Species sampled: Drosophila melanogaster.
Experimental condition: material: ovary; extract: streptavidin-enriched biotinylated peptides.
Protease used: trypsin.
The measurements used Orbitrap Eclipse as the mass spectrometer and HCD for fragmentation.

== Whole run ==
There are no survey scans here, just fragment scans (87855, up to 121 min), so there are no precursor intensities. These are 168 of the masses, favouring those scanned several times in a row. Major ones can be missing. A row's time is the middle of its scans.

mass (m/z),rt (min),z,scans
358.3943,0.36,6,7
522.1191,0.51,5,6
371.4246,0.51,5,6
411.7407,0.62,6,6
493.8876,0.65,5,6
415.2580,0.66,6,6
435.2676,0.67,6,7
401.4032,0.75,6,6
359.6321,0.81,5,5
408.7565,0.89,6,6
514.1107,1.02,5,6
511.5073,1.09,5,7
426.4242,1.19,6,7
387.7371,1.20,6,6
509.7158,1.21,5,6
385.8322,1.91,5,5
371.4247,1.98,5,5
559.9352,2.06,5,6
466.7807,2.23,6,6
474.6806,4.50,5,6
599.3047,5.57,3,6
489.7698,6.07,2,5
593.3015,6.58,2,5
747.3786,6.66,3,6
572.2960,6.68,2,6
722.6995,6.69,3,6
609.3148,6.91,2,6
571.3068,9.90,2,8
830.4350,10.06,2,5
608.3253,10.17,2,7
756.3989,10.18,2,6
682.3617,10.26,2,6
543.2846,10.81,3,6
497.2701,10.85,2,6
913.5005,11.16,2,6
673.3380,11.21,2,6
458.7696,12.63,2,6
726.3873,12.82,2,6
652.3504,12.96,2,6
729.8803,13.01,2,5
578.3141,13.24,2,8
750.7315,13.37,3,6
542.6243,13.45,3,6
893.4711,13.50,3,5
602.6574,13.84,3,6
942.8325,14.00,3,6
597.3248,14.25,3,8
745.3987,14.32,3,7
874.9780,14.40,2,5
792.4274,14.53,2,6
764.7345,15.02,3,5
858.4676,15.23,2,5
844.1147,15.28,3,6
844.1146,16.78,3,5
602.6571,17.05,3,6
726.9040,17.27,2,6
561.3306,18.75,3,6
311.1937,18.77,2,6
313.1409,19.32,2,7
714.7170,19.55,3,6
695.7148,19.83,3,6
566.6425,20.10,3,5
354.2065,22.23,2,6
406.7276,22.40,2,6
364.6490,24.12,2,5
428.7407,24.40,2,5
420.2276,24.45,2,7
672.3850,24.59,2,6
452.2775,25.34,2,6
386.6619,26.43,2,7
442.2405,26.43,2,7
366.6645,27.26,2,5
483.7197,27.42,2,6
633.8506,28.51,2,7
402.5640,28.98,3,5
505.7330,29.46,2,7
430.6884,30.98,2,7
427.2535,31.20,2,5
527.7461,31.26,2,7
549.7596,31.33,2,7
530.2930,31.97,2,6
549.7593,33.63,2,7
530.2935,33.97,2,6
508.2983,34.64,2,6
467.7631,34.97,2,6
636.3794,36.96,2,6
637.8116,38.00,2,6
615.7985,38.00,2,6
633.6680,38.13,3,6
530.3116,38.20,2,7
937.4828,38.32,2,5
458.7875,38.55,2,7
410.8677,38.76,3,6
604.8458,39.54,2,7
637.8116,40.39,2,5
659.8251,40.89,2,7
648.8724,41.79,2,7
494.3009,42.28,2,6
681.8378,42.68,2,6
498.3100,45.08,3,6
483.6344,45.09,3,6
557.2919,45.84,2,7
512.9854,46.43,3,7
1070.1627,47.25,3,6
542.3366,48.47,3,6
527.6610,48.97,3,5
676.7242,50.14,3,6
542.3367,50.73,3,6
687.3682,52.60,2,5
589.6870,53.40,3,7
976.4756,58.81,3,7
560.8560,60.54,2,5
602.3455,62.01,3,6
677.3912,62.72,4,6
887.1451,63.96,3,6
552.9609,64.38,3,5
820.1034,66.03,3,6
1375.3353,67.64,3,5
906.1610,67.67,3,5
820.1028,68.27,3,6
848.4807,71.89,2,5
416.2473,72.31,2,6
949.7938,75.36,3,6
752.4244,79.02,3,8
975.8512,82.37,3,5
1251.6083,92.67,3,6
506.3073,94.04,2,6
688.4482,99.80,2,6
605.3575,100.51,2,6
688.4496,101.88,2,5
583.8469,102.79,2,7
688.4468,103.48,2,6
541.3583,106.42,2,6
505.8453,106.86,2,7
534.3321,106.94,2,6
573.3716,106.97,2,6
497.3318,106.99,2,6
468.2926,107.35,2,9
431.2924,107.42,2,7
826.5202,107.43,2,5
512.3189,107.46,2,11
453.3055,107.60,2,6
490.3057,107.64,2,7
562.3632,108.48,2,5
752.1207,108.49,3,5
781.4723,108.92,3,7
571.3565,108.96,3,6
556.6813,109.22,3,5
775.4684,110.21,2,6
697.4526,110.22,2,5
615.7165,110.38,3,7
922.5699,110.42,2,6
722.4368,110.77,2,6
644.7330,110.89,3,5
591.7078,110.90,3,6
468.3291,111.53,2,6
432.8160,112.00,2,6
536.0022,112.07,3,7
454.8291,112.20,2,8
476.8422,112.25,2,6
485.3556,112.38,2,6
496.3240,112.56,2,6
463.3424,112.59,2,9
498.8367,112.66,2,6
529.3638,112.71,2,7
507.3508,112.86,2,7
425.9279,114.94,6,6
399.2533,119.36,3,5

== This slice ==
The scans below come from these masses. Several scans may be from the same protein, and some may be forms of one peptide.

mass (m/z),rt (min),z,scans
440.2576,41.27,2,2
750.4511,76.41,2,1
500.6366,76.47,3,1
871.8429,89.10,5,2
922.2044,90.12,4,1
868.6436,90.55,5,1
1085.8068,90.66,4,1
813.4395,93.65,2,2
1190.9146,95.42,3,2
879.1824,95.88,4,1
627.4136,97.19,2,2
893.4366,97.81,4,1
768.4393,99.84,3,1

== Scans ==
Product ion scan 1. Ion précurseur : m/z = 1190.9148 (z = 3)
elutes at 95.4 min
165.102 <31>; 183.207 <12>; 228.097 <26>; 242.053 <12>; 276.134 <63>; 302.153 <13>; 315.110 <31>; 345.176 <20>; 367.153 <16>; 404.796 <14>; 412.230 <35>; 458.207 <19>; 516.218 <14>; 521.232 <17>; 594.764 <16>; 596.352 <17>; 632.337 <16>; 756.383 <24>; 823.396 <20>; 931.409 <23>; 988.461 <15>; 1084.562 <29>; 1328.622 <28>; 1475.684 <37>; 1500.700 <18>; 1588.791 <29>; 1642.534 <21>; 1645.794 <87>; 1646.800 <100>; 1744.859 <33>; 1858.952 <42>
Ions assigned: 412.230 y3 +H[+57.0215]AK, 596.352 y5 +AI, 756.383 y6 +C[+57.0215], 1084.562 y9 +TNL, 1328.622 y11 +ED, 1475.684 y12 +F, 1588.791 y13 +L, 1645.794 y14 +G, 823.396 y14^2, 1744.859 y15 +V, 276.134 b2 +FQ, 521.232 b5 +SSA, 302.153 internal AVM, 345.176 internal SSAV, 1646.800 y14 M+1
Sequence: FQSSAVMALQEASEAYLVGLFEDTNLC[+57.0215]AIH[+57.0215]AK
Estimated confidence: very low
Alternative assignments: none found
Source protein: Histone H3 (His3, P02299), if the peptide is right

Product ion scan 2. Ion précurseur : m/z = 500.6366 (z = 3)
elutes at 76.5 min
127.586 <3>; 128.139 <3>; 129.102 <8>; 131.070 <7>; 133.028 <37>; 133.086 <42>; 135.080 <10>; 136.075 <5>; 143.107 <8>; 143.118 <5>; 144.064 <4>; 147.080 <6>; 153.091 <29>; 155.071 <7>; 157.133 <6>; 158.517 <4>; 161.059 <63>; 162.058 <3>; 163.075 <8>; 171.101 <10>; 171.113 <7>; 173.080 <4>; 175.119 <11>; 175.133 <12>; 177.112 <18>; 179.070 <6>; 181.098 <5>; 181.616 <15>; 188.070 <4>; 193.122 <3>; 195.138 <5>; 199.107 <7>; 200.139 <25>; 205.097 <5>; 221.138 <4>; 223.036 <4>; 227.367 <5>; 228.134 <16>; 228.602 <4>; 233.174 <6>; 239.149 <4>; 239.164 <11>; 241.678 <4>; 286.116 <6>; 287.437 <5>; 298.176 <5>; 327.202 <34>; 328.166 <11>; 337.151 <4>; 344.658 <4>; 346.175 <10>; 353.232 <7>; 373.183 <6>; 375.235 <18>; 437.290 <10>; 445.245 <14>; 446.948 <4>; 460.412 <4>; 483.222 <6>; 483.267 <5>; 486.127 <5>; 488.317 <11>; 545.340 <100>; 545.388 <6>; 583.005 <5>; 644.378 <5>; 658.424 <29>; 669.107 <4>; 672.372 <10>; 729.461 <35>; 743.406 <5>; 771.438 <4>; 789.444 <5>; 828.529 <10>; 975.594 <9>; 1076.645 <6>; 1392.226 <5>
Ions assigned: 175.119 y1 +R, 375.235 y3 +SL, 488.317 y4 +L, 545.340 y5 +G, 658.424 y6 +L, 729.461 y7 +A, 828.529 y8 +V, 975.594 y9 +F, 1076.645 y10 +T, 228.134 b2 +NL, 327.202 b3 +V, 672.372 b6 +PTF, 771.438 b7 +V, 200.139 a2, 644.378 a6, 298.176 internal VPT, 328.166 internal PTF-18, 346.175 internal PTF, 445.245 internal VPTF
Sequence: NLVPTFVALGLSLR
Estimated confidence: very high
Alternative assignments: none found
Source protein: Not1, isoform H (Not1, A0A0B4LEZ3)

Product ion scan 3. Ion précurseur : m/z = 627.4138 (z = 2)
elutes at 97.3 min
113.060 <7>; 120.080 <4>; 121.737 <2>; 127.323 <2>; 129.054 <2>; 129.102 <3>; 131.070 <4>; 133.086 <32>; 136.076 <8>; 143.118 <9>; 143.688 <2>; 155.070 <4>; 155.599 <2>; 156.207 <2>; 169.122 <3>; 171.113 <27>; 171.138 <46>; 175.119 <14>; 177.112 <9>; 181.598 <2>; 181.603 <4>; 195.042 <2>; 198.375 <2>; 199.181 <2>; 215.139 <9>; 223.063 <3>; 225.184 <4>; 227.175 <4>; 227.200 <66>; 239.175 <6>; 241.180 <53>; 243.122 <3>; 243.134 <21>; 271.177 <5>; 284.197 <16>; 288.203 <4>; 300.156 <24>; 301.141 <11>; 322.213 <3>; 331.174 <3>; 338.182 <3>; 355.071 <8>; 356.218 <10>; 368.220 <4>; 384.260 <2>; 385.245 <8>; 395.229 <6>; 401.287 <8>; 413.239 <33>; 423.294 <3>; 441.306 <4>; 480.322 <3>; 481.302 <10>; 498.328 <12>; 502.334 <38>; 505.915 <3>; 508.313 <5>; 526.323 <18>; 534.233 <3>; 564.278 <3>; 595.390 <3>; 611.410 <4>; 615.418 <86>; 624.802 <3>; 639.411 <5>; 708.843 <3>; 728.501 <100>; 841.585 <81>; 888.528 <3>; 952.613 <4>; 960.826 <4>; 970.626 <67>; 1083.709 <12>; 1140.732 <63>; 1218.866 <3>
Ions assigned: 175.119 y1 +R, 288.203 y2 +L, 401.287 y3 +I, 502.334 y4 +T, 615.418 y5 +L, 728.501 y6 +L, 841.585 y7 +L, 970.626 y8 +E, 1083.709 y9 +L, 1140.732 y10 +G, 171.113 b2 +IG, 284.197 b3 +L, 413.239 b4 +E, 526.323 b5 +L, 639.411 b6 +L, 271.177 y2-17, 384.260 y3-17, 952.613 y8-18, 395.229 b4-18, 508.313 b5-18, 143.118 a2, 385.245 a4, 498.328 a5, 611.410 a6, 199.181 internal LL-28, 215.139 internal LT, 227.175 internal LL, 243.134 internal LE, 300.156 internal GLE, 356.218 internal LEL, 441.306 internal LLLT
Sequence: IGLELLLTILR
Estimated confidence: very high
Alternative assignments: none found
Source protein: Not1, isoform H (Not1, A0A0B4LEZ3)

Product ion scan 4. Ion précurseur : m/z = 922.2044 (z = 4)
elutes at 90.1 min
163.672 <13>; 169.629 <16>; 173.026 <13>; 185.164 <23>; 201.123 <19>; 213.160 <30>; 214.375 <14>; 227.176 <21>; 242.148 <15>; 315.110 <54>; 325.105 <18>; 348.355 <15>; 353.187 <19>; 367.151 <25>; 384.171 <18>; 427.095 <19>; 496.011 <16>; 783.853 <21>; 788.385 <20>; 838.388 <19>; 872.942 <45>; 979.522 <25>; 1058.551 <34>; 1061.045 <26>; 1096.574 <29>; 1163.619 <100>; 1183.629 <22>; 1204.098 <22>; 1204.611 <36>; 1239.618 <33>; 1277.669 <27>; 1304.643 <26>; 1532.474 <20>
Ions assigned: 1183.629 y10, 872.942 y15^2, 1204.098 y21^2, 1239.618 y22^2 +A
Sequence: FQSSAVM[+15.9949]ALQEASEAYLVGLFEDTNLC[+57.0215]AIHAKR
Estimated confidence: low
Alternative assignments: none found
Source protein: Histone H3 (His3, P02299), if the peptide is right

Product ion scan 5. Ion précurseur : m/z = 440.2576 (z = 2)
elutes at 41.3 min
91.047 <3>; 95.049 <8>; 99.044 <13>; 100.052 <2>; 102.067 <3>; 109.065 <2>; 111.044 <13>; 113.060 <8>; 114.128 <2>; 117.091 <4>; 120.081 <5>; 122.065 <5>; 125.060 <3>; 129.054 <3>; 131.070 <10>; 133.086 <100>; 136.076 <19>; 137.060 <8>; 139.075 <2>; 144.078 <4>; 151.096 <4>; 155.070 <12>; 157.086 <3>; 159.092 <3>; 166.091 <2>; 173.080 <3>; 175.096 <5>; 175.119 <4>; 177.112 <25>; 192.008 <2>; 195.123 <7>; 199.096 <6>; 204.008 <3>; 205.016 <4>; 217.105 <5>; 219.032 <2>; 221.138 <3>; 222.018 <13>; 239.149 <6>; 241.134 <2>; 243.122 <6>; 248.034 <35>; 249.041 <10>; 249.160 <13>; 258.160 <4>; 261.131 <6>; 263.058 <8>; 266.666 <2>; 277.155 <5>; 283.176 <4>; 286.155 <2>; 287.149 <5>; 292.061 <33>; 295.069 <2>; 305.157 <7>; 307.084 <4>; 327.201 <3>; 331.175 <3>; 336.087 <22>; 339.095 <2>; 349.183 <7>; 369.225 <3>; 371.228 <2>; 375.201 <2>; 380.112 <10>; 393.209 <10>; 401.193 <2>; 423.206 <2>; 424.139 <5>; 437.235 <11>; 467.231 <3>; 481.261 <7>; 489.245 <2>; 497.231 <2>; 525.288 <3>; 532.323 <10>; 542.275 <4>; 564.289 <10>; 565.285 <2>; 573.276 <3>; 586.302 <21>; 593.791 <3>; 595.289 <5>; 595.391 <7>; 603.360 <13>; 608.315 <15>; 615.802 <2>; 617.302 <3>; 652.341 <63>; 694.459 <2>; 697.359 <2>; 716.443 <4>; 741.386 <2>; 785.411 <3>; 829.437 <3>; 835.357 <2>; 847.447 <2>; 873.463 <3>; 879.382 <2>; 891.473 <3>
Ions assigned: 175.119 y1 +R, 532.323 y4 +PFL, 266.666 y4^2, 603.360 y5 +A, 716.443 y6 +L, 277.155 b2 +YL, 249.160 a2, 120.081 imm(F), 136.076 imm(Y)
Sequence: YLAPFLR
Estimated confidence: low
Alternative assignments: none found
Source protein: Not1, isoform H (Not1, A0A0B4LEZ3), if the peptide is right

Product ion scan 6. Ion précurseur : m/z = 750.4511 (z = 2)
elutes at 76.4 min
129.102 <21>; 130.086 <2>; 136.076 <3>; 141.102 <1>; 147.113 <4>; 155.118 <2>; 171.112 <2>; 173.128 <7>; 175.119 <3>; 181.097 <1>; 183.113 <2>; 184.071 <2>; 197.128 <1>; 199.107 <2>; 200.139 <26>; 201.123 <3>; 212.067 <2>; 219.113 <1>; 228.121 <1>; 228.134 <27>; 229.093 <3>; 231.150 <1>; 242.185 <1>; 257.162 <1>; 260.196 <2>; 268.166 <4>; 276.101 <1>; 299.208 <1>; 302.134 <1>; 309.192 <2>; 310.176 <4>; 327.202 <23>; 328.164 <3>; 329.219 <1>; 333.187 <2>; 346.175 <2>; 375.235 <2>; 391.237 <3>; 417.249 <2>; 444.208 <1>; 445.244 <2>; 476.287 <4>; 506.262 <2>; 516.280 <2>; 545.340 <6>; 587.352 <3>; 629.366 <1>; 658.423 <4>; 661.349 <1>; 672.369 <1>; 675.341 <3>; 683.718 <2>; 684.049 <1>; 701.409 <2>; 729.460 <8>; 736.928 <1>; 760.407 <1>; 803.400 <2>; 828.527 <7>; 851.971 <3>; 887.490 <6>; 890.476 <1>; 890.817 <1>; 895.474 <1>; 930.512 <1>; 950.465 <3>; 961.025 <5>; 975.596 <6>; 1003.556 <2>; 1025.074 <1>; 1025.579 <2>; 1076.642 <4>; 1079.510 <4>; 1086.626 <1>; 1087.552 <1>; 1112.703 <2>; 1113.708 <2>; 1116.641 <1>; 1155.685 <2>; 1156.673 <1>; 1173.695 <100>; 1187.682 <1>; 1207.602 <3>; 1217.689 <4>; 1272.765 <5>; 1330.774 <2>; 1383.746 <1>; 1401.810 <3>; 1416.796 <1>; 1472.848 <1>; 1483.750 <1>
Same neutral mass as scan 2, at another charge and at about the same time. Recurring here: scan 2's y1, y3, y5, y6, y7, y8, y9 and y10.
Ions assigned: 175.119 y1 +R, 375.235 y3 +SL, 545.340 y5 +GL, 658.423 y6 +L, 729.460 y7 +A, 828.527 y8 +V, 975.596 y9 +F, 1076.642 y10 +T, 1173.695 y11 +P, 587.352 y11^2, 1272.765 y12 +V, 228.134 b2 +NL, 327.202 b3 +V, 672.369 b6 +PTF, 1155.685 y11-18, 1156.673 y11-17, 309.192 b3-18, 310.176 b3-17, 200.139 a2, 299.208 a3, 171.112 internal VA, 181.097 internal PT-18, 197.128 internal VP, 199.107 internal PT, 328.164 internal PTF-18, 346.175 internal PTF, 445.244 internal VPTF, 516.280 internal PTFVA, 629.366 internal PTFVAL
Sequence: NLVPTFVALGLSLR
Estimated confidence: very high
Alternative assignments: none found
Source protein: Not1, isoform H (Not1, A0A0B4LEZ3)
Likely also present: SLKFATEAAITILRIDDMIK, charge 3, m/z 750.42; its peaks: 147.113 y1, 201.123 b2, 260.196 y2, 329.219 b3, 391.237 y3, 476.287 b4, 506.262 y4, 890.476 y7, 1003.556 y8, 1116.641 y9, 1217.689 y10, 1330.774 y11, 1401.810 y12, 1472.848 y13

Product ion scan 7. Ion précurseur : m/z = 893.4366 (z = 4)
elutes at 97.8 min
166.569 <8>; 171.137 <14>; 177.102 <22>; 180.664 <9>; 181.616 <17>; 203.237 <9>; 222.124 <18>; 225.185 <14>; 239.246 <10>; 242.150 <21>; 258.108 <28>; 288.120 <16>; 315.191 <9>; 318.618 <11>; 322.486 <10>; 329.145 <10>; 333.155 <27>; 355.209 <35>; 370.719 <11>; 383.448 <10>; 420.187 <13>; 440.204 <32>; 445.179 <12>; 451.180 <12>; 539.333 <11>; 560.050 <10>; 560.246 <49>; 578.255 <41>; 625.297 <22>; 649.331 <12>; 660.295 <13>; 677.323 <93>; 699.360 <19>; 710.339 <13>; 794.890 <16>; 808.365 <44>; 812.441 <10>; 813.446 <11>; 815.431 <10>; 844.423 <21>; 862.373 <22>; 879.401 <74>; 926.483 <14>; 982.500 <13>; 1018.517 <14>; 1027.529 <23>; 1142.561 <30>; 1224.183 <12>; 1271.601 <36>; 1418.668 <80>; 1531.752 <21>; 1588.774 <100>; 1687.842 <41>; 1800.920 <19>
Ions assigned: 355.209 y3 +HAK, 539.333 y5 +AI, 699.360 y6 +C[+57.0215], 812.441 y7 +L, 926.483 y8 +N, 1027.529 y9 +T, 1142.561 y10 +D, 1271.601 y11 +E, 1418.668 y12 +F, 1531.752 y13 +L, 1588.774 y14 +G, 794.890 y14^2, 1687.842 y15 +V, 844.423 y15^2, 1800.920 y16 +L, 982.500 y17^2 +Y, 333.155 b2 +[+57.0215]-FQ, 420.187 b3 +S, 578.255 b5 +SA, 677.323 b6 +V, 808.365 b7 +M, 879.401 b8 +A, 560.246 b5-18, 660.295 b6-17, 862.373 b8-17, 177.102 a1, 649.331 a6, 242.150 internal LQ, 258.108 internal QE, 288.120 internal EAS, 329.145 internal QEA, 451.180 internal SEAY
Sequence: [+57.0215]-FQSSAVMALQEASEAYLVGLFEDTNLC[+57.0215]AIHAK
Estimated confidence: moderate
Alternative assignments: none found
Source protein: Histone H3 (His3, P02299), if the peptide is right

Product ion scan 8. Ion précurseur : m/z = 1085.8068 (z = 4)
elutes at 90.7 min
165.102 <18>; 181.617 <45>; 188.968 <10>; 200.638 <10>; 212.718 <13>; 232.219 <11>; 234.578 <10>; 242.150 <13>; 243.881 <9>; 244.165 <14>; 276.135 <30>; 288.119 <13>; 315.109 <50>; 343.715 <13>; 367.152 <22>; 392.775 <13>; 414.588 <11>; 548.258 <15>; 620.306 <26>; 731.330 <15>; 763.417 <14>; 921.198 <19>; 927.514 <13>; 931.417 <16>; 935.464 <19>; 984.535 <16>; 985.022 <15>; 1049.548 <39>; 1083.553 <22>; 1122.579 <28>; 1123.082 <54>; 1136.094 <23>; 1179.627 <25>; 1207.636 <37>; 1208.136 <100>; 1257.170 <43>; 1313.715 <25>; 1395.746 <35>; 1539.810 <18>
Ions assigned: 244.165 y2 +PK, 984.535 y17^2, 1122.579 y19^2 +FE, 1207.636 y21^2 +GL, 1257.170 y22^2 +V, 1313.715 y23^2 +L, 276.135 b2 +FQ, 620.306 b6, 935.464 b9 +MAL, 288.119 internal EAS, 1123.082 y19^2 M+1, 1208.136 y21^2 M+1
Sequence: FQSSAVMALQEASEAYLVGLFEDTNLC[+57.0215]AIHAKRVTIMPK as its M+1 isotope
Estimated confidence: low
Alternative assignments: none found
Source protein: Histone H3 (His3, P02299), if the peptide is right

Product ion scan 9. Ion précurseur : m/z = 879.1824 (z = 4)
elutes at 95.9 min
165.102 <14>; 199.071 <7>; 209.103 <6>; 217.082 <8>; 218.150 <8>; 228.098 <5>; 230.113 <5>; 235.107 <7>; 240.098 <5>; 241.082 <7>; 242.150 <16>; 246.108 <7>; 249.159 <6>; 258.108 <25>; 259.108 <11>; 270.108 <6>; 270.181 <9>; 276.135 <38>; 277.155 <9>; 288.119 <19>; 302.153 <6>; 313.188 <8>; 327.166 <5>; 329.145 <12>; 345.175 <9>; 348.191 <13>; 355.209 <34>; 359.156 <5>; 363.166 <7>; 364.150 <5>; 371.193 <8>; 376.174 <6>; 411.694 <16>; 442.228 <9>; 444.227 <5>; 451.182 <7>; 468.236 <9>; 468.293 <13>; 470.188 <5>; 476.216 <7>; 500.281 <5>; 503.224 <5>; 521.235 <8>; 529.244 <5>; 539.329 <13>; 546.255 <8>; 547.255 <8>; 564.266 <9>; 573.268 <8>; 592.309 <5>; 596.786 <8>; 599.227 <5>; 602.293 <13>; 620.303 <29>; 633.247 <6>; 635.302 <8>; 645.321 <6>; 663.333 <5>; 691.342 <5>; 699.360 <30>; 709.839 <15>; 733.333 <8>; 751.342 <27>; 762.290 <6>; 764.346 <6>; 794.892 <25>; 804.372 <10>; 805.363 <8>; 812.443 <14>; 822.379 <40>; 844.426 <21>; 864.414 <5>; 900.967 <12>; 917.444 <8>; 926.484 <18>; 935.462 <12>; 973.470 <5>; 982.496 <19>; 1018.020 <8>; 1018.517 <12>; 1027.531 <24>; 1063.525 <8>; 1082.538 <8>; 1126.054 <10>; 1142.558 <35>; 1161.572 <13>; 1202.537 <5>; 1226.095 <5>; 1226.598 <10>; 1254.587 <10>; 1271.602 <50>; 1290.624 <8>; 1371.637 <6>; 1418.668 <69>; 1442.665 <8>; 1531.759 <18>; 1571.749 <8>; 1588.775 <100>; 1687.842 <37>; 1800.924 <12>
Ions assigned: 218.150 y2 +AK, 355.209 y3 +H, 468.293 y4 +I, 539.329 y5 +A, 699.360 y6 +C[+57.0215], 812.443 y7 +L, 926.484 y8 +N, 1027.531 y9 +T, 1142.558 y10 +D, 1271.602 y11 +E, 1418.668 y12 +F, 709.839 y12^2, 1531.759 y13 +L, 1588.775 y14 +G, 794.892 y14^2, 1687.842 y15 +V, 844.426 y15^2, 1800.924 y16 +L, 900.967 y16^2, 982.496 y17^2 +Y, 1018.020 y18^2 +A, 1082.538 y19^2 +E, 1126.054 y20^2 +S, 1161.572 y21^2 +A, 1226.095 y22^2 +E, 276.135 b2 +FQ, 363.166 b3 +S, 521.235 b5 +SA, 620.303 b6 +V, 751.342 b7 +M, 822.379 b8 +A, 935.462 b9 +L, 1063.525 b10 +Q, 1254.587 y11-17, 1571.749 y14-17, 259.108 b2-17, 503.224 b5-18, 602.293 b6-18, 733.333 b7-18, 804.372 b8-18, 592.309 a6, 199.071 internal SE-18, 209.103 internal HA, 217.082 internal SE, 228.098 internal SSA-18, 230.113 internal QE-28, 235.107 internal AY, 240.098 internal QE-18, 242.150 internal LQ, 246.108 internal SSA, 249.159 internal YL-28, 258.108 internal QE, 270.108 internal EAS-18, 270.181 internal LVG, 277.155 internal YL, 288.119 internal EAS, 302.153 internal AVM, 313.188 internal ALQ, 329.145 internal QEA, 345.175 internal SSAV, 348.191 internal AYL, 359.156 internal ASEA, 364.150 internal EAY, 371.193 internal LQE, 442.228 internal ALQE, 444.227 internal MALQ, 451.182 internal SEAY, 1018.517 y18^2 M+1, 1226.598 y22^2 M+1
Sequence: FQSSAVMALQEASEAYLVGLFEDTNLC[+57.0215]AIHAK
Estimated confidence: very high
Alternative assignments: none found
Source protein: Histone H3 (His3, P02299)

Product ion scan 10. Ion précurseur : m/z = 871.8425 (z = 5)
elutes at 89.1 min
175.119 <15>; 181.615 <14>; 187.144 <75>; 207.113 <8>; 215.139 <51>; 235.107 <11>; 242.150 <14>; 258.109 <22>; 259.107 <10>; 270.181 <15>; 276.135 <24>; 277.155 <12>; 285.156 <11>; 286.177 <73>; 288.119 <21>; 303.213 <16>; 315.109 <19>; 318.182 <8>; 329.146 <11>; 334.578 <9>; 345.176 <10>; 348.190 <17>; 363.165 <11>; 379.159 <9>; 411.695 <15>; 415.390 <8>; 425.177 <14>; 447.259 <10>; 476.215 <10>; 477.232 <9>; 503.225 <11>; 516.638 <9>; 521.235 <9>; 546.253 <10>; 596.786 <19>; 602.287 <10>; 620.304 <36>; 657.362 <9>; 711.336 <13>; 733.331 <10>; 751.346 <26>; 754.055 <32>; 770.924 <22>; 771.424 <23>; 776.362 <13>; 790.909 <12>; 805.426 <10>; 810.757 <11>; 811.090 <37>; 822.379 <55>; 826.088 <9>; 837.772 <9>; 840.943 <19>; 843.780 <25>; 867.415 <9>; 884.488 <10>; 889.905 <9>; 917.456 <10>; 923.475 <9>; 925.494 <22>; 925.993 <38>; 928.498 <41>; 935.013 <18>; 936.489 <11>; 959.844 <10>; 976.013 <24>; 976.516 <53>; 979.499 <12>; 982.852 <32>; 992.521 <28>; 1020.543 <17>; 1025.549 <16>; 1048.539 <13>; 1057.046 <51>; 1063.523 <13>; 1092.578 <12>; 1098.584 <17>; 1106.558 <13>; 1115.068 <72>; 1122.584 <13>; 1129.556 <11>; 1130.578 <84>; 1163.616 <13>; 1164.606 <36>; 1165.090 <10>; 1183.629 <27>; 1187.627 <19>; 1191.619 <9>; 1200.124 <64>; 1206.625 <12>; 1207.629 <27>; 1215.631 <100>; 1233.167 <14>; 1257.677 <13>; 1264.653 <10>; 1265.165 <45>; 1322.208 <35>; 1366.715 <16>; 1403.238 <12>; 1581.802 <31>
Relative to scan 9, the neutral mass is about 841.48 Da heavier. Recurring here: scan 9's b2, b3, b5, b6, b7, b8 and b10. Shifted by that mass, divided by the ion's charge: that scan's y12^2 to 1130.578 (y19^2 here), y14^2 to 1215.631 (y21^2 here), y15^2 to 1265.165 (y22^2 here), y17^2 to 1403.238 (y24^2 here).
Ions assigned: 770.924 y13^2, 884.488 y15^2 +NL, 935.013 y16^2 +T, 992.521 y17^2 +D, 1057.046 y18^2 +E, 1130.578 y19^2 +F, 754.055 y19^3, 1215.631 y21^2 +GL, 810.757 y21^3, 1265.165 y22^2 +V, 843.780 y22^3, 1403.238 y24^2 +YL, 276.135 b2 +FQ, 363.165 b3 +S, 521.235 b5 +SA, 620.304 b6 +V, 751.346 b7 +M, 822.379 b8 +A, 1063.523 b10 +LQ, 1048.539 y18-17^2, 1098.584 y19-64^2, 1183.629 y21-64^2, 1206.625 y21-18^2, 1233.167 y22-64^2, 259.107 b2-17, 503.225 b5-18, 602.287 b6-18, 733.331 b7-18, 917.456 b9-18, 270.181 internal LVG, 288.119 internal EAS, 318.182 internal GLF, 329.146 internal QEA, 345.176 internal SSAV, 348.190 internal AYL, 447.259 internal AYLV, 477.232 internal EAYL, 771.424 y13^2 M+1
Sequence: FQSSAVMALQEASEAYLVGLFEDTNLC[+57.0215]AIHAKRVTIM[+15.9949]PK
Estimated confidence: high
Alternative assignments: none found
Source protein: Histone H3 (His3, P02299)
Likely also present: TIAVNYTGLVNTTTAILDFWDKR, charge 3, m/z 871.46; its peaks: 175.119 y1, 215.139 b2, 286.177 b3, 303.213 y2, 979.499 y7, 1092.578 y8, 1163.616 y9

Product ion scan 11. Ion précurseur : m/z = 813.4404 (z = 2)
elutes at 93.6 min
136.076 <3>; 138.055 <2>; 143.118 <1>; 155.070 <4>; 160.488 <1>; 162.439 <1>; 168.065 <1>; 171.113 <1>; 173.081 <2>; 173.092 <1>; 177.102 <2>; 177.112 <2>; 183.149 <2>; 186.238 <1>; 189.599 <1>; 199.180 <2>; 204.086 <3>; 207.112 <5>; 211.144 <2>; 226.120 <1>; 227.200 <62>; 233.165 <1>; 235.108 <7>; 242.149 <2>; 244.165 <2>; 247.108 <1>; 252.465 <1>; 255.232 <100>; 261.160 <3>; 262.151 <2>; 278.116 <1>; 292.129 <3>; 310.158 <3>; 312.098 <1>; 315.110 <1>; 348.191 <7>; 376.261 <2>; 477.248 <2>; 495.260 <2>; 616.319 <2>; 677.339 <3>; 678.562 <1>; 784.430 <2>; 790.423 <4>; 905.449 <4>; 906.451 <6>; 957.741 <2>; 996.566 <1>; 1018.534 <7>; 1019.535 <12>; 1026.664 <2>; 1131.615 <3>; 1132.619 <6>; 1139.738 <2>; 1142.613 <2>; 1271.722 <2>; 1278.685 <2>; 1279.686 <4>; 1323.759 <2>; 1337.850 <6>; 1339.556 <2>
Ions assigned: 262.151 y2 +SR, 677.339 y6, 790.423 y7 +L, 905.449 y8 +D, 1018.534 y9 +I, 1131.615 y10 +I, 1278.685 y11 +F, 235.108 b2 +SF, 348.191 b3 +L, 495.260 b4 +F, 477.248 b4-18, 207.112 a2
Sequence: SFLFIIDLAC[+57.0215]LASR
Estimated confidence: very high
Alternative assignments: none found
Source protein: Not1, isoform H (Not1, A0A0B4LEZ3)

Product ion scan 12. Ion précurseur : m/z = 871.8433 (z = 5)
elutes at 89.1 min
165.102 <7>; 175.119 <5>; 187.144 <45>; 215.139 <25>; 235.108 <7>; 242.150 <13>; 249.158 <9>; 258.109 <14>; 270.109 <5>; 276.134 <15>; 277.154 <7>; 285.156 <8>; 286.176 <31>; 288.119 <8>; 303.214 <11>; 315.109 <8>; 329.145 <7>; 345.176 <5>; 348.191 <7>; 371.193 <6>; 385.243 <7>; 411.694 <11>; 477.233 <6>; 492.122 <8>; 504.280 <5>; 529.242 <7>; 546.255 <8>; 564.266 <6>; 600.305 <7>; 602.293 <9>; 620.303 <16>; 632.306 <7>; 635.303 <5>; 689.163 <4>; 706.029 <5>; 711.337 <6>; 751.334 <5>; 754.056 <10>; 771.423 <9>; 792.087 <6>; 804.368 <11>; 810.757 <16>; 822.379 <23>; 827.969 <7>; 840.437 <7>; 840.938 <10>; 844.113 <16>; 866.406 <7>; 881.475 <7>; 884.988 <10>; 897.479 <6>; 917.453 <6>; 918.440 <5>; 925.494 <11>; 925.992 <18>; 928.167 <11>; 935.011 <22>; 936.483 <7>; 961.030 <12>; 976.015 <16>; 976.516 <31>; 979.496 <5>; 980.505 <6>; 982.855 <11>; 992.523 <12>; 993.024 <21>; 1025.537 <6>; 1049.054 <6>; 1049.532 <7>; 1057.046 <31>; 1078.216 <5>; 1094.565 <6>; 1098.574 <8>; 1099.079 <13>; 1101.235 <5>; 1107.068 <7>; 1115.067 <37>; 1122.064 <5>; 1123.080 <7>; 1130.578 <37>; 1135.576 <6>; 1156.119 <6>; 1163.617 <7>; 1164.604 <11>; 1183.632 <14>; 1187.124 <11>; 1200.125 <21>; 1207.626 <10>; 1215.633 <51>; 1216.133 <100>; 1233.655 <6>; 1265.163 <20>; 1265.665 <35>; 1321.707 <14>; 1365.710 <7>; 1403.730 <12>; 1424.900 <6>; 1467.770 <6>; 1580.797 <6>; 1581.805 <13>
Same precursor as scan 10 and at about the same time. Recurring here: that scan's y16^2, y17^2, y18^2, y19^2, y19^3, y21^2, y21^3 and y22^2.
Ions assigned: 504.280 y4, 935.011 y16^2, 992.523 y17^2 +D, 1057.046 y18^2 +E, 1130.578 y19^2 +F, 754.056 y19^3, 1187.124 y20^2 +L, 1215.633 y21^2 +G, 810.757 y21^3, 1265.163 y22^2 +V, 1321.707 y23^2 +L, 881.475 y23^3, 276.134 b2 +FQ, 620.303 b6, 822.379 b8 +MA, 1098.574 y19-64^2, 1122.064 y19-17^2, 1183.632 y21-64^2, 602.293 b6-18, 804.368 b8-18, 917.453 b9-18, 918.440 b9-17, 270.109 internal EAS-18, 288.119 internal EAS, 329.145 internal QEA, 345.176 internal SSAV, 348.191 internal AYL, 371.193 internal LQE, 477.233 internal EAYL, 993.024 y17^2 M+1, 1099.079 y19-64^2 M+1, 1216.133 y21^2 M+1, 1265.665 y22^2 M+1
Sequence: FQSSAVMALQEASEAYLVGLFEDTNLC[+57.0215]AIHAKRVTIM[+15.9949]PK
Estimated confidence: high
Alternative assignments: none found
Source protein: Histone H3 (His3, P02299)
Likely also present: TIAVNYTGLVNTTTAILDFWDKR, charge 3, m/z 871.46; its peaks: 175.119 y1, 215.139 b2, 286.176 b3, 303.214 y2, 385.243 b4, 979.496 y7, 1163.617 y9, 1365.710 y11, 1580.797 y13

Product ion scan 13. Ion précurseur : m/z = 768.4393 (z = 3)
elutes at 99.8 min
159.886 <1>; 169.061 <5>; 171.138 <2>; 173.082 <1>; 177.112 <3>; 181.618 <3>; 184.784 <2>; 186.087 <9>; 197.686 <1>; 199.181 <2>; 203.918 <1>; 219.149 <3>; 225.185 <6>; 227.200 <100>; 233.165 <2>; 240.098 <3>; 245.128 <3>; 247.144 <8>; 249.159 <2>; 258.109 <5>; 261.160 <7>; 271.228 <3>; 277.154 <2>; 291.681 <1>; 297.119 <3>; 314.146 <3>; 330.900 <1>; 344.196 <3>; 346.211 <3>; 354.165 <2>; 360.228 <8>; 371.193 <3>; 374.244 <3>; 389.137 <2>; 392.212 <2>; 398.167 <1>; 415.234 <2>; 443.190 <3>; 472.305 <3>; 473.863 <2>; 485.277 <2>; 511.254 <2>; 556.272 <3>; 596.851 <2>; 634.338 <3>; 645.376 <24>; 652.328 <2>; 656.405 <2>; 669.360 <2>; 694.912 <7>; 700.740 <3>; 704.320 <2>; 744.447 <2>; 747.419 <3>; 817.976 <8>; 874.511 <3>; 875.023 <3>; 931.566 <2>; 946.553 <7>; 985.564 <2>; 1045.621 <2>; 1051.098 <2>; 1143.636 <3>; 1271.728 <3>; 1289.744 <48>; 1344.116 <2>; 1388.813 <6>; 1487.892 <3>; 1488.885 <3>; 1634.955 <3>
Ions assigned: 392.212 y4, 634.338 y6 +LE, 747.419 y7 +I, 946.553 y9 +AK, 1045.621 y10 +V, 596.851 y11^2 +F, 1289.744 y12 +P, 645.376 y12^2, 1388.813 y13 +V, 694.912 y13^2, 1487.892 y14 +V, 744.447 y14^2, 1634.955 y15 +F, 817.976 y15^2, 874.511 y16^2 +L, 186.087 b2 +GQ, 314.146 b3 +Q, 443.190 b4 +E, 556.272 b5 +L, 669.360 b6 +L, 1271.728 y12-18, 1051.098 y19-17^2, 169.061 b2-17, 297.119 b3-17, 652.328 b6-17, 219.149 internal FV-28, 233.165 internal LF-28, 240.098 internal QE-18, 245.128 internal PF, 247.144 internal FV, 258.109 internal QE, 261.160 internal LF, 344.196 internal VPF, 346.211 internal FVV, 360.228 internal LFV, 371.193 internal QEL, 374.244 internal LLF, 415.234 internal PFVA, 1488.885 y14 M+1
Sequence: GQQELLFVVPFVAKILESSAK
Estimated confidence: very high
Alternative assignments: none found
Source protein: Not1, isoform H (Not1, A0A0B4LEZ3)

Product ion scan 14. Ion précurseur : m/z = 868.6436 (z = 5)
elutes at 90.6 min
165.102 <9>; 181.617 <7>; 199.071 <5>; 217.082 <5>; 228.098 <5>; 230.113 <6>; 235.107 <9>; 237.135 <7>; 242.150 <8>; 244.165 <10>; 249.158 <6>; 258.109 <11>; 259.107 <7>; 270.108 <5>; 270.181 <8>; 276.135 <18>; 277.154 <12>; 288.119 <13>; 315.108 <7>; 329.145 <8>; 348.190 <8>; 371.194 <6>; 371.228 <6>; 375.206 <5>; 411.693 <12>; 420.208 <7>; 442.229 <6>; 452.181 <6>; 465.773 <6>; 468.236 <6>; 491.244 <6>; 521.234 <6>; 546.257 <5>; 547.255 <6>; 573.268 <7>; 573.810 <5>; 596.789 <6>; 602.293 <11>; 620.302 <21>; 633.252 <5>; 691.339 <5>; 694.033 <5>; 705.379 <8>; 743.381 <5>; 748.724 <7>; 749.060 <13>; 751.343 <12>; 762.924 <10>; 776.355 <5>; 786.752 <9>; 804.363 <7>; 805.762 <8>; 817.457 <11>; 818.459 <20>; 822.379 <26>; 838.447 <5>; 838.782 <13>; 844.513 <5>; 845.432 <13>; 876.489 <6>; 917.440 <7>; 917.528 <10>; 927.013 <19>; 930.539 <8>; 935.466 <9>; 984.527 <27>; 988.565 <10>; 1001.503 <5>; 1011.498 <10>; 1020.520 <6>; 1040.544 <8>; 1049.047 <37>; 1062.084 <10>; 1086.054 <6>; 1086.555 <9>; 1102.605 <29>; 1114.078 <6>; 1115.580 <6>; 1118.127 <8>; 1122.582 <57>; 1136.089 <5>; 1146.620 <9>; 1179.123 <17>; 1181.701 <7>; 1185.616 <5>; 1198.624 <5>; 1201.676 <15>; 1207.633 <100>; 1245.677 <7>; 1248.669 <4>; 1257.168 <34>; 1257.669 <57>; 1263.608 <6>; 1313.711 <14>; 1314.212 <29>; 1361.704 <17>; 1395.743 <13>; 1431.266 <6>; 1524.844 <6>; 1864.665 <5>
Compared with scan 10, the neutral mass is about 15.99 Da lighter. The peaks in common include scan 10's b2, b5, b6, b7 and b8. Shifted by that mass, divided by the ion's charge: that scan's y13^2 to 762.924, y15^2 to 876.489, y16^2 to 927.013, y17^2 to 984.527, y18^2 to 1049.047.
Ions assigned: 244.165 y2 +PK, 375.206 y3 +M, 844.513 y7, 1524.844 y13, 762.924 y13^2, 876.489 y15^2 +NL, 927.013 y16^2 +T, 984.527 y17^2 +D, 1049.047 y18^2 +E, 1122.582 y19^2 +F, 748.724 y19^3, 1179.123 y20^2 +L, 1207.633 y21^2 +G, 1257.168 y22^2 +V, 838.447 y22^3, 1313.711 y23^2 +L, 276.135 b2 +FQ, 521.234 b5 +SSA, 620.302 b6 +V, 751.343 b7 +M, 822.379 b8 +A, 935.466 b9 +L, 1263.608 b12 +QEA, 1040.544 y18-17^2, 1114.078 y19-17^2, 1198.624 y21-18^2, 259.107 b2-17, 602.293 b6-18, 804.363 b8-18, 199.071 internal SE-18, 217.082 internal SE, 230.113 internal QE-28, 235.107 internal AY, 242.150 internal LQ, 249.158 internal YL-28, 258.109 internal QE, 270.108 internal EAS-18, 270.181 internal LVG, 277.154 internal YL, 288.119 internal EAS, 329.145 internal QEA, 348.190 internal AYL, 371.194 internal LQE, 442.229 internal ALQE, 749.060 y19^3 M+1, 838.782 y22^3 M+1, 1257.669 y22^2 M+1, 1314.212 y23^2 M+1
Sequence: FQSSAVMALQEASEAYLVGLFEDTNLC[+57.0215]AIHAKRVTIMPK
Estimated confidence: very high
Alternative assignments: none found
Source protein: Histone H3 (His3, P02299)
Likely also present: VHPALADLLTDVC[+57.0215]VNAVLTIASADK, charge 3, m/z 869.47; its peaks: 237.135 b2, 420.208 y4, 491.244 y5, 705.379 y7, 817.457 b8, 818.459 y8, 917.528 y9, 930.539 b9, 988.565 y10, 1102.605 y11, 1146.620 b11, 1201.676 y12, 1245.677 b12, 1361.704 y13

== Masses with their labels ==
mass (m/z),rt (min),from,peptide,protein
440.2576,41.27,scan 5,YLAPFLR (only a guess),"Not1, if the peptide is right"
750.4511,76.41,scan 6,NLVPTFVALGLSLR,Not1
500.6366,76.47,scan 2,NLVPTFVALGLSLR,Not1
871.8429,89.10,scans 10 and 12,FQSSAVMALQEASEAYLVGLFEDTNLC[+57.0215]AIHAKRVTIM[+15.9949]PK,His3
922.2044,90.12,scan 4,FQSSAVM[+15.9949]ALQEASEAYLVGLFEDTNLC[+57.0215]AIHAKR (uncertain),"His3, if the peptide is right"
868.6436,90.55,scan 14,FQSSAVMALQEASEAYLVGLFEDTNLC[+57.0215]AIHAKRVTIMPK,His3
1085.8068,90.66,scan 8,FQSSAVMALQEASEAYLVGLFEDTNLC[+57.0215]AIHAKRVTIMPK as its M+1 isotope (uncertain),"His3, if the peptide is right"
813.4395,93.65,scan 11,SFLFIIDLAC[+57.0215]LASR,Not1
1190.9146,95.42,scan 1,FQSSAVMALQEASEAYLVGLFEDTNLC[+57.0215]AIH[+57.0215]AK (only a guess),"His3, if the peptide is right"
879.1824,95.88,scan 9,FQSSAVMALQEASEAYLVGLFEDTNLC[+57.0215]AIHAK,His3
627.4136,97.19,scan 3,IGLELLLTILR,Not1
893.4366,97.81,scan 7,[+57.0215]-FQSSAVMALQEASEAYLVGLFEDTNLC[+57.0215]AIHAK (uncertain),"His3, if the peptide is right"
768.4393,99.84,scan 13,GQQELLFVVPFVAKILESSAK,Not1

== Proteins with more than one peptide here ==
- Scans 2, 3, 6, 11 and 13: 4 peptides of Not1, isoform H (Not1, A0A0B4LEZ3). These scans cover residues 453-463, 658-671, 998-1011 and 1293-1313 of its 2511 residues. Scan 5 may belong here too.
- Scans 9, 10, 12 and 14: 2 peptides of Histone H3 (His3, P02299). These scans cover residues 85-123 of its 136 residues. Scans 1, 4, 7 and 8 may belong here too.